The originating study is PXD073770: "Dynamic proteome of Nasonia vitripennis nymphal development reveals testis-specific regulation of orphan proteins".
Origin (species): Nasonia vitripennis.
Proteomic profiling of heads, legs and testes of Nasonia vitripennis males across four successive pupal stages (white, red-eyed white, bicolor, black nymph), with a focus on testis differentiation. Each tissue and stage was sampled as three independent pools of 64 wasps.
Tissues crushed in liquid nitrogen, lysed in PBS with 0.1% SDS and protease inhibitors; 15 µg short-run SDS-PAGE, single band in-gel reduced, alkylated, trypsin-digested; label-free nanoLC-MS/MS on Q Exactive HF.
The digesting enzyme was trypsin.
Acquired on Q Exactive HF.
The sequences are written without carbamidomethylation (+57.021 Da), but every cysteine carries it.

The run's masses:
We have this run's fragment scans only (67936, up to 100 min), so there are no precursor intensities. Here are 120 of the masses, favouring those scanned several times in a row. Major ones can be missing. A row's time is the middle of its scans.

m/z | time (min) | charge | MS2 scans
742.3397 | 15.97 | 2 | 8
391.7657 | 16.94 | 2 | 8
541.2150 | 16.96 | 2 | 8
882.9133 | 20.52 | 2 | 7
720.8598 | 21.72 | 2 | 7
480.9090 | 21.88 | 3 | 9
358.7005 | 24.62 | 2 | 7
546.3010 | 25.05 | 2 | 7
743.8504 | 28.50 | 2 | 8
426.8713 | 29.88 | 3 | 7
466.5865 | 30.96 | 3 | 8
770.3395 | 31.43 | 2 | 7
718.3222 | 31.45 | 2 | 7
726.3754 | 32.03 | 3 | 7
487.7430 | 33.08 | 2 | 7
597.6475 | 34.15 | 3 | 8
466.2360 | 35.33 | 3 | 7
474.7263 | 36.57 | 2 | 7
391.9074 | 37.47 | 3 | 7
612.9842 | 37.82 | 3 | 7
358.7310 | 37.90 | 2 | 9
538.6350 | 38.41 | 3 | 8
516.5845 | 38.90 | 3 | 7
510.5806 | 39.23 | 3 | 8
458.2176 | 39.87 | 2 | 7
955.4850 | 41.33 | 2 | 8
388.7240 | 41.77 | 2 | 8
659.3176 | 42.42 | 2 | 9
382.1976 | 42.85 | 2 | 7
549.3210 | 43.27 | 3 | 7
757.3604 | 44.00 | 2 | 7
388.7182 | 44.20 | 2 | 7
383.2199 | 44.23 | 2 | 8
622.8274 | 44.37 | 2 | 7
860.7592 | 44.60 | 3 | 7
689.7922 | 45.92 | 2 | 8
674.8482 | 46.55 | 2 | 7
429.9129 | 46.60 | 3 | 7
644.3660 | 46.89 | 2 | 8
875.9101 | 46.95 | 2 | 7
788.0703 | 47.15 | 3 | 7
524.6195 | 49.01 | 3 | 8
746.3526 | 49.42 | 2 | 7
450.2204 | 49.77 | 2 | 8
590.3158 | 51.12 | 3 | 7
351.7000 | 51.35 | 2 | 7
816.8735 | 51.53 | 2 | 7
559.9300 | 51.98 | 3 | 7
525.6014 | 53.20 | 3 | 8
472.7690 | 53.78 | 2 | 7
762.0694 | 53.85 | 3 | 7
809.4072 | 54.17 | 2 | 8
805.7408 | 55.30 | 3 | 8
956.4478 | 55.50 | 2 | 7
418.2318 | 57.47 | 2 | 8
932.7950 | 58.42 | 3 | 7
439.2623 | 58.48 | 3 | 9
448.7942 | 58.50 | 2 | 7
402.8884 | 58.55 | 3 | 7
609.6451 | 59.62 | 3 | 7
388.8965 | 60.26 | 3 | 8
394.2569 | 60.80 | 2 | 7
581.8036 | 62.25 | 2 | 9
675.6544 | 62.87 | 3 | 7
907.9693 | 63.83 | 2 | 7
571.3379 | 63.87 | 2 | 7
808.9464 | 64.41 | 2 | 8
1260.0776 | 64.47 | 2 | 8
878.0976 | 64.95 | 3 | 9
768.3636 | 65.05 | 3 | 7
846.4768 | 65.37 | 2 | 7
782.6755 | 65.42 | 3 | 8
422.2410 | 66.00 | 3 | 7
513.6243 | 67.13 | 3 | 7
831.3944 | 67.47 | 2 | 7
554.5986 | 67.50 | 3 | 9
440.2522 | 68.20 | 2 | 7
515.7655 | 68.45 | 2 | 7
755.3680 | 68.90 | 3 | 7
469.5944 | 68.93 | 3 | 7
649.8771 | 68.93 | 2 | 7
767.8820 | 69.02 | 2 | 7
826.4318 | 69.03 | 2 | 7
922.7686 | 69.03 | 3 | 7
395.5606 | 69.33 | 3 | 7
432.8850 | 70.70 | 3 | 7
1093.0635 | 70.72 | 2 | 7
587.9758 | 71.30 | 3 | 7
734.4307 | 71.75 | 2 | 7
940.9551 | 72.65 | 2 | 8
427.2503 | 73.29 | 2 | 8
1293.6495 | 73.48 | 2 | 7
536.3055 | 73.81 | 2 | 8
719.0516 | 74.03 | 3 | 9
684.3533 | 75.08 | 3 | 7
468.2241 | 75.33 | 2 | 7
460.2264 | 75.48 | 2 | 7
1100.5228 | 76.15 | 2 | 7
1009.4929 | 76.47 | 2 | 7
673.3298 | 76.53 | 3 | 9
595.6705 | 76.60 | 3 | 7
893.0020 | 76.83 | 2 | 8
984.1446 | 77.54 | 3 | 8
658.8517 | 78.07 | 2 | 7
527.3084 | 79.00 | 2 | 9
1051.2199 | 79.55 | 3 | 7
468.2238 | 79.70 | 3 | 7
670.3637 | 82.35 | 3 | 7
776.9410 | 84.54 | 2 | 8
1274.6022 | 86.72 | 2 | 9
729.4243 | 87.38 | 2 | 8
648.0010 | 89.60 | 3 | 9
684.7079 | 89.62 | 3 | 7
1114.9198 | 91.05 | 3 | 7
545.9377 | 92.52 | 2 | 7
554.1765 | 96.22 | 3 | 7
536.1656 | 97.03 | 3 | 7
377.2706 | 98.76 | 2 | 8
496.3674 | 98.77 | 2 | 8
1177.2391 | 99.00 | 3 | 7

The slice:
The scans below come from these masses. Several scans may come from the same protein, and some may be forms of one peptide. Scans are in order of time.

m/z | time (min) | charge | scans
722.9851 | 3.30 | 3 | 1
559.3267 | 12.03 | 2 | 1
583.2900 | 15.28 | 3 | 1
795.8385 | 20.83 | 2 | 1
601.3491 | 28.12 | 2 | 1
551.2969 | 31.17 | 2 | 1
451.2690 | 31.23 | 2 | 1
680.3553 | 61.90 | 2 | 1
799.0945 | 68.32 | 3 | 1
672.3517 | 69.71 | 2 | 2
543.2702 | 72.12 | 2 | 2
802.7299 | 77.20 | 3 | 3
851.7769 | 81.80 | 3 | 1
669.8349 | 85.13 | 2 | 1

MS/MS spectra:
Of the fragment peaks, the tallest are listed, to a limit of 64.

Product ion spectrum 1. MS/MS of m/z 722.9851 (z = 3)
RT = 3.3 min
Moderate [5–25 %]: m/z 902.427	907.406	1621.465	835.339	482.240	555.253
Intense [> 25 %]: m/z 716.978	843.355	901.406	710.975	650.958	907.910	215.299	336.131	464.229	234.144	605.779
ID: ESHKSDGTDTAHSQNSNHSK (high)
Interpreted peaks: 234.14 -> y2, 336.13 -> b3-H2O, 464.23 -> b4-H2O, 482.24 -> b4, 555.25 -> y10²⁺, 605.78 -> y11²⁺, 650.96 -> y18³⁺, 716.98 -> parent-H2O³⁺, 843.36 -> y16²⁺, 901.41 -> y8, 907.41 -> y17²⁺, 907.91 -> y17²⁺ iso1

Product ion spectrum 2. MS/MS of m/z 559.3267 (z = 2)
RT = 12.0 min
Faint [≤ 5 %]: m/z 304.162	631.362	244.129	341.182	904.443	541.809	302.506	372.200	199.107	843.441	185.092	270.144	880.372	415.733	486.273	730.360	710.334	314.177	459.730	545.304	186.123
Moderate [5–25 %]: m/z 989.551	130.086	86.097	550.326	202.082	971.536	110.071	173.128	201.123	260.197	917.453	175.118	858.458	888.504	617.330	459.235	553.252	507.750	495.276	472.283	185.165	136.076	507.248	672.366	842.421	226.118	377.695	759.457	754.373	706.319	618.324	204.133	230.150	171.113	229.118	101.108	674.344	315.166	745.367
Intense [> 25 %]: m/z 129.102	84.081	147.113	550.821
ID: KTEKEEILK (very high)
Interpreted peaks: 84.08 -> Imm-K-NH3, 86.10 -> Imm-L/I, 101.11 -> a1, 129.10 -> y1-H2O, 130.09 -> y1-NH3, 147.11 -> y1, 230.15 -> b2, 260.20 -> y2, 341.18 -> b3-H2O, 486.27 -> b8²⁺, 495.28 -> y8²⁺, 550.33 -> parent-H2O²⁺, 550.82 -> parent-NH3²⁺, 631.36 -> y5, 745.37 -> b6, 759.46 -> y6, 858.46 -> b7, 888.50 -> y7, 971.54 -> b8, 989.55 -> y8

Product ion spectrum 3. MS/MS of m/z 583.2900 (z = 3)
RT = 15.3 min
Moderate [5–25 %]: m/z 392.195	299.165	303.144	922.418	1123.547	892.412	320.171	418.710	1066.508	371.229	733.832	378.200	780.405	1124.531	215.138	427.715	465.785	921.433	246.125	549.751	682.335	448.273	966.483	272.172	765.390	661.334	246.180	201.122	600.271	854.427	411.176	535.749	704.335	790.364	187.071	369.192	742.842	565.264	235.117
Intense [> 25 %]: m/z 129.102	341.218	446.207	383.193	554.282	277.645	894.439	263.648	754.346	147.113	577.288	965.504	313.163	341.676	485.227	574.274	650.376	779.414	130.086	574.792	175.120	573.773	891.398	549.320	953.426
ID: YRPHAGTADETTTTVK (very high)
Interpreted peaks: 129.10 -> y1-H2O, 130.09 -> y1-NH3, 147.11 -> y1, 187.07 -> int AD, 201.12 -> int TV, 235.12 -> int PH, 246.18 -> y2, 277.65 -> b4²⁺, 303.14 -> b2-NH3, 313.16 -> b5²⁺, 320.17 -> b2, 341.68 -> b6²⁺, 383.19 -> b7-H2O²⁺, 392.20 -> b7²⁺, 418.71 -> b8-H2O²⁺, 427.72 -> b8²⁺, 448.27 -> y4, 485.23 -> b9²⁺, 549.32 -> y5, 549.75 -> b10²⁺, 554.28 -> b4, 577.29 -> parent-H2O³⁺, 600.27 -> b11²⁺, 650.38 -> y6, 682.34 -> b6, 742.84 -> b14-H2O²⁺, 779.41 -> y7, 854.43 -> b8, 894.44 -> y8, 1066.51 -> y10, 1123.55 -> y11

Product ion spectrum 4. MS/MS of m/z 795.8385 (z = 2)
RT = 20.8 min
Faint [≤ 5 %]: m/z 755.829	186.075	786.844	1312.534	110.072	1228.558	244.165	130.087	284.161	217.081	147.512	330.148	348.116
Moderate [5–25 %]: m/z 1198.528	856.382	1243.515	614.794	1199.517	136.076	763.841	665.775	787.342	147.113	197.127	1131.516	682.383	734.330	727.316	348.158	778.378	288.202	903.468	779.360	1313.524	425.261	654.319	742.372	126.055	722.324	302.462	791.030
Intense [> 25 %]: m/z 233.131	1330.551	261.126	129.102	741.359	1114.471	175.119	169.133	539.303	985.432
ID: M[+15.9949]LSEEEDSDNHLR (very high)
Interpreted peaks: 110.07 -> Imm-H, 175.12 -> y1, 197.13 -> b2-CH4SO, 217.08 -> int SE, 233.13 -> a2, 261.13 -> b2, 284.16 -> b3-CH4SO, 288.20 -> y2, 330.15 -> b3-H2O, 348.16 -> b3, 425.26 -> y3, 539.30 -> y4, 665.78 -> y11²⁺, 722.32 -> y12²⁺, 741.36 -> y6, 763.84 -> parent-CH4SO²⁺, 856.38 -> y7, 985.43 -> y8, 1114.47 -> y9, 1243.52 -> y10, 1312.53 -> y11-H2O, 1313.52 -> y11-NH3, 1330.55 -> y11

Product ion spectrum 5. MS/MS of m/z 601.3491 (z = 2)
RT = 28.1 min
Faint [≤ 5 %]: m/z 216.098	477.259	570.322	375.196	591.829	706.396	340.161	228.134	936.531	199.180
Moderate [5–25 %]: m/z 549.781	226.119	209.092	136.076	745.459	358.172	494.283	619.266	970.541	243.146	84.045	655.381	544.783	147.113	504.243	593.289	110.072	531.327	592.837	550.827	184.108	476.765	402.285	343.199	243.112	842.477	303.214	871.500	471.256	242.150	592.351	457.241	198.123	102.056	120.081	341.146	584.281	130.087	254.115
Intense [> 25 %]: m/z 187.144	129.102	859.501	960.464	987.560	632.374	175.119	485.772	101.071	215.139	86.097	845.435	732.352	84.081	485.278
ID: TLQNLTEVKR (very high)
Interpreted peaks: 84.05 -> Imm-E-H2O, 84.08 -> Imm-K-NH3, 86.10 -> Imm-L/I, 101.07 -> Imm-Q, 102.06 -> Imm-E, 175.12 -> y1, 187.14 -> a2, 215.14 -> b2, 228.13 -> int NL, 242.15 -> int LQ, 303.21 -> y2, 343.20 -> b3, 402.29 -> y3, 457.24 -> b4, 485.28 -> y8-H2O²⁺, 485.77 -> y8-NH3²⁺, 494.28 -> y8²⁺, 531.33 -> y4, 550.83 -> y9²⁺, 570.32 -> b5, 592.35 -> parent-H2O²⁺, 592.84 -> parent-NH3²⁺, 632.37 -> y5, 745.46 -> y6, 842.48 -> y7-NH3, 859.50 -> y7, 970.54 -> y8-NH3, 987.56 -> y8
Probably co-isolated: NKDILDEAER [z=2] - 243.15 -> b2, 358.17 -> b3, 471.26 -> b4, 504.24 -> y4, 619.27 -> y5, 732.35 -> y6, 845.44 -> y7, 960.46 -> y8

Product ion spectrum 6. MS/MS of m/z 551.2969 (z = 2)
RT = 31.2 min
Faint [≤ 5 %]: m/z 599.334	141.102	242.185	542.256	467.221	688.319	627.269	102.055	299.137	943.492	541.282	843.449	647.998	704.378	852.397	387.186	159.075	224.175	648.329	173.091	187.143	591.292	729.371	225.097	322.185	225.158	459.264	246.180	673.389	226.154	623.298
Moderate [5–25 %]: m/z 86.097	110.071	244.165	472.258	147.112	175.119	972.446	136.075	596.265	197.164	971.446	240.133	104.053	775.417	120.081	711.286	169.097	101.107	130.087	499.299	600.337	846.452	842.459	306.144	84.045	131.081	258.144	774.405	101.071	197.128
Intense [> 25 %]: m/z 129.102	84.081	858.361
ID: SAPAALSVEEK (high)
Interpreted peaks: 84.05 -> Imm-E-H2O, 84.08 -> Imm-K-NH3, 86.10 -> Imm-L/I, 101.11 -> Imm-K, 102.06 -> Imm-E, 129.10 -> y1-H2O, 130.09 -> y1-NH3, 131.08 -> a2, 147.11 -> y1, 159.08 -> b2, 258.14 -> y2-H2O, 387.19 -> y3-H2O, 472.26 -> y9²⁺, 591.29 -> y5, 704.38 -> y6, 775.42 -> y7, 846.45 -> y8, 943.49 -> y9
Probably co-isolated: KIFDEYER [z=2] - 175.12 -> y1, 242.19 -> b2, 467.22 -> y3, 596.27 -> y4, 711.29 -> y5, 858.36 -> y6, 971.45 -> y7

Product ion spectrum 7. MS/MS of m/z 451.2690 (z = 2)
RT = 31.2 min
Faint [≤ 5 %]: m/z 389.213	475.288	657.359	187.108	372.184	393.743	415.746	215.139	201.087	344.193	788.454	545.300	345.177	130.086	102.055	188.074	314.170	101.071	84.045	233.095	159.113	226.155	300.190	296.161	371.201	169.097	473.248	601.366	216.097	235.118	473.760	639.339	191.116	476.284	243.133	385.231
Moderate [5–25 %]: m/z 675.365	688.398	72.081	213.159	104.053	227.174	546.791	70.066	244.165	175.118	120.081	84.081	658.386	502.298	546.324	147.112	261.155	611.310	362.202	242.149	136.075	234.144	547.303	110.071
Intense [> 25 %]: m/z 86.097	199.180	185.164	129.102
ID: LIEAIQSK (high)
Interpreted peaks: 84.05 -> Imm-E-H2O, 84.08 -> Imm-K-NH3, 86.10 -> Imm-L/I, 101.07 -> Imm-Q, 102.06 -> Imm-E, 129.10 -> y1-H2O, 130.09 -> y1-NH3, 147.11 -> y1, 199.18 -> a2, 201.09 -> int EA, 215.14 -> int IE-CO, 216.10 -> int QS, 227.17 -> b2, 234.14 -> y2, 242.15 -> int IQ, 243.13 -> int IE, 296.16 -> int IEA-H2O, 314.17 -> int IEA, 344.19 -> y3-H2O, 345.18 -> y3-NH3, 362.20 -> y3, 475.29 -> y4, 546.32 -> y5, 657.36 -> y6-H2O, 675.37 -> y6, 788.45 -> y7
Probably co-isolated: LVSVIQNK [z=2] - 213.16 -> b2, 261.16 -> y2, 300.19 -> b3, 389.21 -> y3, 502.30 -> y4, 601.37 -> y5, 688.40 -> y6

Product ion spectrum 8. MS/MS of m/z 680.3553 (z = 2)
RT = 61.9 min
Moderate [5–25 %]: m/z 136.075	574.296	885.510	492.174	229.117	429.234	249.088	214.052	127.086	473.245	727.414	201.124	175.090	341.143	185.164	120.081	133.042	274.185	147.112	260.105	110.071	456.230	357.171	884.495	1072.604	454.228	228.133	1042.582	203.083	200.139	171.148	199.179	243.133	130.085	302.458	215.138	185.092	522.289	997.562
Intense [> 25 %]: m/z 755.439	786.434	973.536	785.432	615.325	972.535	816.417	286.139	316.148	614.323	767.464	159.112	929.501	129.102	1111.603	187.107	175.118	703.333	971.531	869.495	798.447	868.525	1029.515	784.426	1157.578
ID: TM[+15.9949]NELPELLQR (high)
Interpreted peaks: 175.12 -> y1, 185.09 -> b2-CH4SO, 249.09 -> b2, 492.17 -> b4, 755.44 -> y6, 868.53 -> y7, 997.56 -> y8, 1111.60 -> y9
Probably co-isolated: SVEILLETPNSR [z=2] - 187.11 -> b2, 316.15 -> b3, 429.23 -> b4, 473.25 -> y4, 574.30 -> y5, 703.33 -> y6, 816.42 -> y7, 929.50 -> y8, 1042.58 -> y9

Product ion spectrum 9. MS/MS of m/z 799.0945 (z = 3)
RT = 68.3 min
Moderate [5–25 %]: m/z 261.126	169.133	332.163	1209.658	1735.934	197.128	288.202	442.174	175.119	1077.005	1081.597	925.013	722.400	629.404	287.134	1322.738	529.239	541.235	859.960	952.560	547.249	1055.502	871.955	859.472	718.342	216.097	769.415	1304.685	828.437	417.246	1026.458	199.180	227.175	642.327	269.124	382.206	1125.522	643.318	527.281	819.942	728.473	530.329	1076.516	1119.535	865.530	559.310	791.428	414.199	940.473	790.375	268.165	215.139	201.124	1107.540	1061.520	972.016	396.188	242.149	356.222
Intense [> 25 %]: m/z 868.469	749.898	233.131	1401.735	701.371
ID: M[+15.9949]IANTIPTGSAIQESHVVIELR (very high)
Interpreted peaks: 175.12 -> y1, 197.13 -> b2-CH4SO, 215.14 -> int TI, 216.10 -> int NT, 233.13 -> a2, 242.15 -> int IQ, 261.13 -> b2, 268.17 -> b3-CH4SO, 269.12 -> int ANT-H2O, 287.13 -> int ANT, 288.20 -> y2, 332.16 -> b3, 356.22 -> y6-NH3²⁺, 382.21 -> b4-CH4SO, 414.20 -> int PTGSA, 417.25 -> y3, 527.28 -> int PTGSAI, 529.24 -> b5-H2O, 530.33 -> y4, 547.25 -> b5, 629.40 -> y5, 642.33 -> b6-H2O, 643.32 -> b6-NH3, 728.47 -> y6, 769.42 -> y14²⁺, 819.94 -> y15²⁺, 859.47 -> y16-H2O²⁺, 859.96 -> y16-NH3²⁺, 865.53 -> y7, 868.47 -> y16²⁺, 925.01 -> y17²⁺, 952.56 -> y8, 1081.60 -> y9, 1209.66 -> y10, 1322.74 -> y11, 1735.93 -> y16

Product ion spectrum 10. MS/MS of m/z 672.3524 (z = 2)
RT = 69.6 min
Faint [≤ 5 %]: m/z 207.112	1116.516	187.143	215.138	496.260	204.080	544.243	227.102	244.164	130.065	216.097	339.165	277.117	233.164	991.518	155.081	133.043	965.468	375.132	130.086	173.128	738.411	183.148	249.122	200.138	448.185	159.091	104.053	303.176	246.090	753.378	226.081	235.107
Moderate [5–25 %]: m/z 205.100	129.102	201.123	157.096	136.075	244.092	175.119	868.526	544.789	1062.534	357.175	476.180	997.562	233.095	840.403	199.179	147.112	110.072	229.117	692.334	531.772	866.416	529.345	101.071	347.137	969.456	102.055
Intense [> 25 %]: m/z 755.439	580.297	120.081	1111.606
Against scan 8, the neutral mass is about 16.01 Da lighter. The peaks in common include that scan's y1, y6, y7, y8 and y9. Moved by the same mass: scan 8's b4 to 476.18.
ID: TMNELPELLQR (very high)
Interpreted peaks: 101.07 -> Imm-Q, 102.06 -> Imm-E, 104.05 -> Imm-M, 175.12 -> y1, 205.10 -> a2, 233.10 -> b2, 303.18 -> y2, 339.17 -> int NEL-H2O, 347.14 -> b3, 357.18 -> int NEL, 375.13 -> int MNE, 448.19 -> a4, 476.18 -> b4, 529.35 -> y4, 738.41 -> y6-NH3, 755.44 -> y6, 868.53 -> y7, 997.56 -> y8, 1111.61 -> y9

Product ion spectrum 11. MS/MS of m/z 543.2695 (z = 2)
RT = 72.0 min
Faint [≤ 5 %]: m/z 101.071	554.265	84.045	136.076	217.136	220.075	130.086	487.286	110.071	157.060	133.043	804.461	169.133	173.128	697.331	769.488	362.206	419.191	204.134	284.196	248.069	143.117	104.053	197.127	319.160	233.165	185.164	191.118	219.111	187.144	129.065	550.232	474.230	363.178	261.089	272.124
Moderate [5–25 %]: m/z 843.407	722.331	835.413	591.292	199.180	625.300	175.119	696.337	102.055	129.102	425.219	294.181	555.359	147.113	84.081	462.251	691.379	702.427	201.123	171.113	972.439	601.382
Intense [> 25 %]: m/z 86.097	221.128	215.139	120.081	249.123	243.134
ID: LEFAAEMFK (very high)
Interpreted peaks: 84.05 -> Imm-E-H2O, 84.08 -> Imm-K-NH3, 86.10 -> Imm-L/I, 102.06 -> Imm-E, 104.05 -> Imm-M, 120.08 -> Imm-F, 129.10 -> y1-H2O, 130.09 -> y1-NH3, 147.11 -> y1, 191.12 -> int FA-CO, 215.14 -> a2, 219.11 -> int FA, 243.13 -> b2, 261.09 -> int EM, 272.12 -> int AAE, 294.18 -> y2, 362.21 -> a3, 419.19 -> int EFAA, 425.22 -> y3, 554.27 -> y4, 625.30 -> y5, 696.34 -> y6, 843.41 -> y7, 972.44 -> y8
Probably co-isolated: TFIMEVMGR [z=2] - 175.12 -> y1, 249.12 -> b2, 363.18 -> y3, 462.25 -> y4, 591.29 -> y5, 722.33 -> y6, 835.41 -> y7

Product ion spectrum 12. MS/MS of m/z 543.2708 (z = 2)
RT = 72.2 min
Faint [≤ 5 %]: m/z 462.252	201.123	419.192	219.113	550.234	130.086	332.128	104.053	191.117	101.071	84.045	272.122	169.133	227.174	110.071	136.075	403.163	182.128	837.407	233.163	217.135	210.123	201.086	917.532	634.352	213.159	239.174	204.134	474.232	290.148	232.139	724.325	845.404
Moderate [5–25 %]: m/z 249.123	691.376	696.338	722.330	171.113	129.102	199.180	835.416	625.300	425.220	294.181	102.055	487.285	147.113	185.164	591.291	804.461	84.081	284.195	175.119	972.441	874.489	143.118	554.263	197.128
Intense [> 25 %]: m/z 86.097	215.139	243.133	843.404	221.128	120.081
Same precursor as scan 11 and at about the same time. The peaks in common include scan 11's y1, y2, y3, y4, y5, y6, y7 and y8.
ID: LEFAAEMFK (very high)
Interpreted peaks: 84.05 -> Imm-E-H2O, 84.08 -> Imm-K-NH3, 86.10 -> Imm-L/I, 102.06 -> Imm-E, 104.05 -> Imm-M, 120.08 -> Imm-F, 129.10 -> y1-H2O, 130.09 -> y1-NH3, 147.11 -> y1, 191.12 -> int FA-CO, 201.09 -> int AE, 215.14 -> a2, 219.11 -> int FA, 243.13 -> b2, 272.12 -> int AAE, 290.15 -> int FAA, 294.18 -> y2, 332.13 -> int AEM, 403.16 -> int AAEM, 419.19 -> int EFAA, 425.22 -> y3, 554.26 -> y4, 625.30 -> y5, 696.34 -> y6, 843.40 -> y7, 972.44 -> y8
Probably co-isolated: TFIMEVMGR [z=2] - 175.12 -> y1, 232.14 -> y2, 249.12 -> b2, 462.25 -> y4, 591.29 -> y5, 722.33 -> y6, 835.42 -> y7

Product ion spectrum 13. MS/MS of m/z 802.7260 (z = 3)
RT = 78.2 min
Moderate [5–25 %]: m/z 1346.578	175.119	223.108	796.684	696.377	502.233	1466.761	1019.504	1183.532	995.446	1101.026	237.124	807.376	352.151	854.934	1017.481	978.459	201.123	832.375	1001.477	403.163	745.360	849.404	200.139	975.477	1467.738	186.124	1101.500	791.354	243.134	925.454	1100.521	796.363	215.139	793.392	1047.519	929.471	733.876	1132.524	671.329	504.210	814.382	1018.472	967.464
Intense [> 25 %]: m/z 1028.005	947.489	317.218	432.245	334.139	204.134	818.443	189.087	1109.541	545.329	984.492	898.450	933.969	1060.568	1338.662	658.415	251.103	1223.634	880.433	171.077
ID: STYSTASNQKDYLECIIDLGK (high)
Interpreted peaks: 171.08 -> b2-H2O, 186.12 -> y2-H2O, 189.09 -> b2, 204.13 -> y2, 215.14 -> int LE-CO, 223.11 -> int YS-CO, 243.13 -> int LE, 251.10 -> int YS, 317.22 -> y3, 334.14 -> b3-H2O, 352.15 -> b3, 403.16 -> int LEC, 432.25 -> y4, 502.23 -> int CIID, 545.33 -> y5, 658.42 -> y6, 733.88 -> y12²⁺, 818.44 -> y7, 854.93 -> y14²⁺, 898.45 -> y15²⁺, 925.45 -> y16-NH3²⁺, 929.47 -> y8-H2O, 933.97 -> y16²⁺, 947.49 -> y8, 975.48 -> y17-H2O²⁺, 984.49 -> y17²⁺, 1019.50 -> y18-NH3²⁺, 1028.01 -> y18²⁺, 1060.57 -> y9, 1100.52 -> y19-H2O²⁺, 1101.03 -> y19-NH3²⁺, 1109.54 -> y19²⁺, 1183.53 -> b11, 1223.63 -> y10, 1338.66 -> y11, 1346.58 -> b12, 1466.76 -> y12

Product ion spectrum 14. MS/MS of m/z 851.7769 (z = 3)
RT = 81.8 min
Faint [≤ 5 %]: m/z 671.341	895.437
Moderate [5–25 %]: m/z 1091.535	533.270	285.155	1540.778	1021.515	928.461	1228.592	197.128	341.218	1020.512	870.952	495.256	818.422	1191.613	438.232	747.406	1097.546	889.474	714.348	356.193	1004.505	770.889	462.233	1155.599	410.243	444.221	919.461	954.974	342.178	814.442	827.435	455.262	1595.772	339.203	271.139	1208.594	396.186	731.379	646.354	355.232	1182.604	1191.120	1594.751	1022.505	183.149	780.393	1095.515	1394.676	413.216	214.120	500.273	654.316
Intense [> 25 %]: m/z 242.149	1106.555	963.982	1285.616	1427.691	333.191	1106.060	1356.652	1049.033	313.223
ID: no confident match

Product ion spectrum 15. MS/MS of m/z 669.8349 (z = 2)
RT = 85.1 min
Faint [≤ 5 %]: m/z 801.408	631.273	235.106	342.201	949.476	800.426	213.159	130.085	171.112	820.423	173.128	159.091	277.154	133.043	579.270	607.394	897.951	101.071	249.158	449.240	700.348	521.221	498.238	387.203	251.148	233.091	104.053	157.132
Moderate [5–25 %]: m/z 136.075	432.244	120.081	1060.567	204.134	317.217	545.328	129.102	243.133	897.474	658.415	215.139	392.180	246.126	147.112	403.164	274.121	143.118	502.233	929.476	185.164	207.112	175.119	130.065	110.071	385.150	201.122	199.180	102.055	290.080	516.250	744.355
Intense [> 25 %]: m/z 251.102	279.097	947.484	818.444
Against scan 13, the neutral mass is about 1067.50 Da lighter. Shared peaks include that scan's y2, y3, y4, y5, y6, y7, y8 and y9.
ID: DYLECIIDLGK (very high)
Interpreted peaks: 102.06 -> Imm-E, 129.10 -> y1-H2O, 130.09 -> y1-NH3, 133.04 -> Imm-C(cam), 136.08 -> Imm-Y, 143.12 -> int LG-CO, 147.11 -> y1, 171.11 -> int LG, 204.13 -> y2, 215.14 -> int LE-CO, 243.13 -> int LE, 246.13 -> int CI-CO, 249.16 -> int YL-CO, 251.10 -> a2, 274.12 -> int CI, 277.15 -> int YL, 279.10 -> b2, 290.08 -> int EC, 317.22 -> y3, 342.20 -> int IID, 385.15 -> int LEC-H2O, 387.20 -> int CII, 392.18 -> b3, 403.16 -> int LEC, 432.24 -> y4, 502.23 -> int CIID, 516.25 -> int LECI, 521.22 -> b4, 545.33 -> y5, 658.42 -> y6, 800.43 -> y7-H2O, 801.41 -> y7-NH3, 818.44 -> y7, 929.48 -> y8-H2O, 947.48 -> y8, 1060.57 -> y9

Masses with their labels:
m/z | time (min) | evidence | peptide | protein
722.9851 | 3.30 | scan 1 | ESHKSDGTDTAHSQNSNHSK | Uncharacterized protein (A0A7M7G3J6)
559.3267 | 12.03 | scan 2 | KTEKEEILK | BRO1 domain-containing protein (A0A7M7T975)
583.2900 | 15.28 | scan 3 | YRPHAGTADETTTTVK | Uncharacterized protein (A0A7M7G3J6)
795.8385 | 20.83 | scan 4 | M[+15.9949]LSEEEDSDNHLR | BRO1 domain-containing protein (A0A7M7T975)
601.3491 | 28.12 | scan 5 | TLQNLTEVKR | BRO1 domain-containing protein (A0A7M7T975)
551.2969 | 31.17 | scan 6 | SAPAALSVEEK | Uncharacterized protein (A0A7M7G3J6)
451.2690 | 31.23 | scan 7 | LIEAIQSK | BRO1 domain-containing protein (A0A7M7T975)
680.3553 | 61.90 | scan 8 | TM[+15.9949]NELPELLQR | BRO1 domain-containing protein (A0A7M7T975)
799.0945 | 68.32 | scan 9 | M[+15.9949]IANTIPTGSAIQESHVVIELR | BRO1 domain-containing protein (A0A7M7T975)
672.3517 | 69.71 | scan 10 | TMNELPELLQR | BRO1 domain-containing protein (A0A7M7T975)
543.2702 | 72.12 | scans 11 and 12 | LEFAAEMFK | BRO1 domain-containing protein (A0A7M7T975)
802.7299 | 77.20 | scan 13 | STYSTASNQKDYLECIIDLGK | BRO1 domain-containing protein (A0A7M7T975)
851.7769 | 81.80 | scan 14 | unknown | -
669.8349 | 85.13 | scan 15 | DYLECIIDLGK | BRO1 domain-containing protein (A0A7M7T975)

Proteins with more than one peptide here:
- Scans 1, 3 and 6: 3 peptides of Uncharacterized protein (100118818, A0A7M7G3J6). These scans cover residues 504-514, 792-811 and 846-861 of its 1117 residues.
- Scans 2, 4, 5, 7, 8, 9, 10, 11, 12, 13 and 15: 9 peptides of BRO1 domain-containing protein (A0A7M7T975). These scans cover residues 27-47, 276-284, 303-312, 435-445, 456-468, 528-549, 621-628 and 693-701 of its 1055 residues.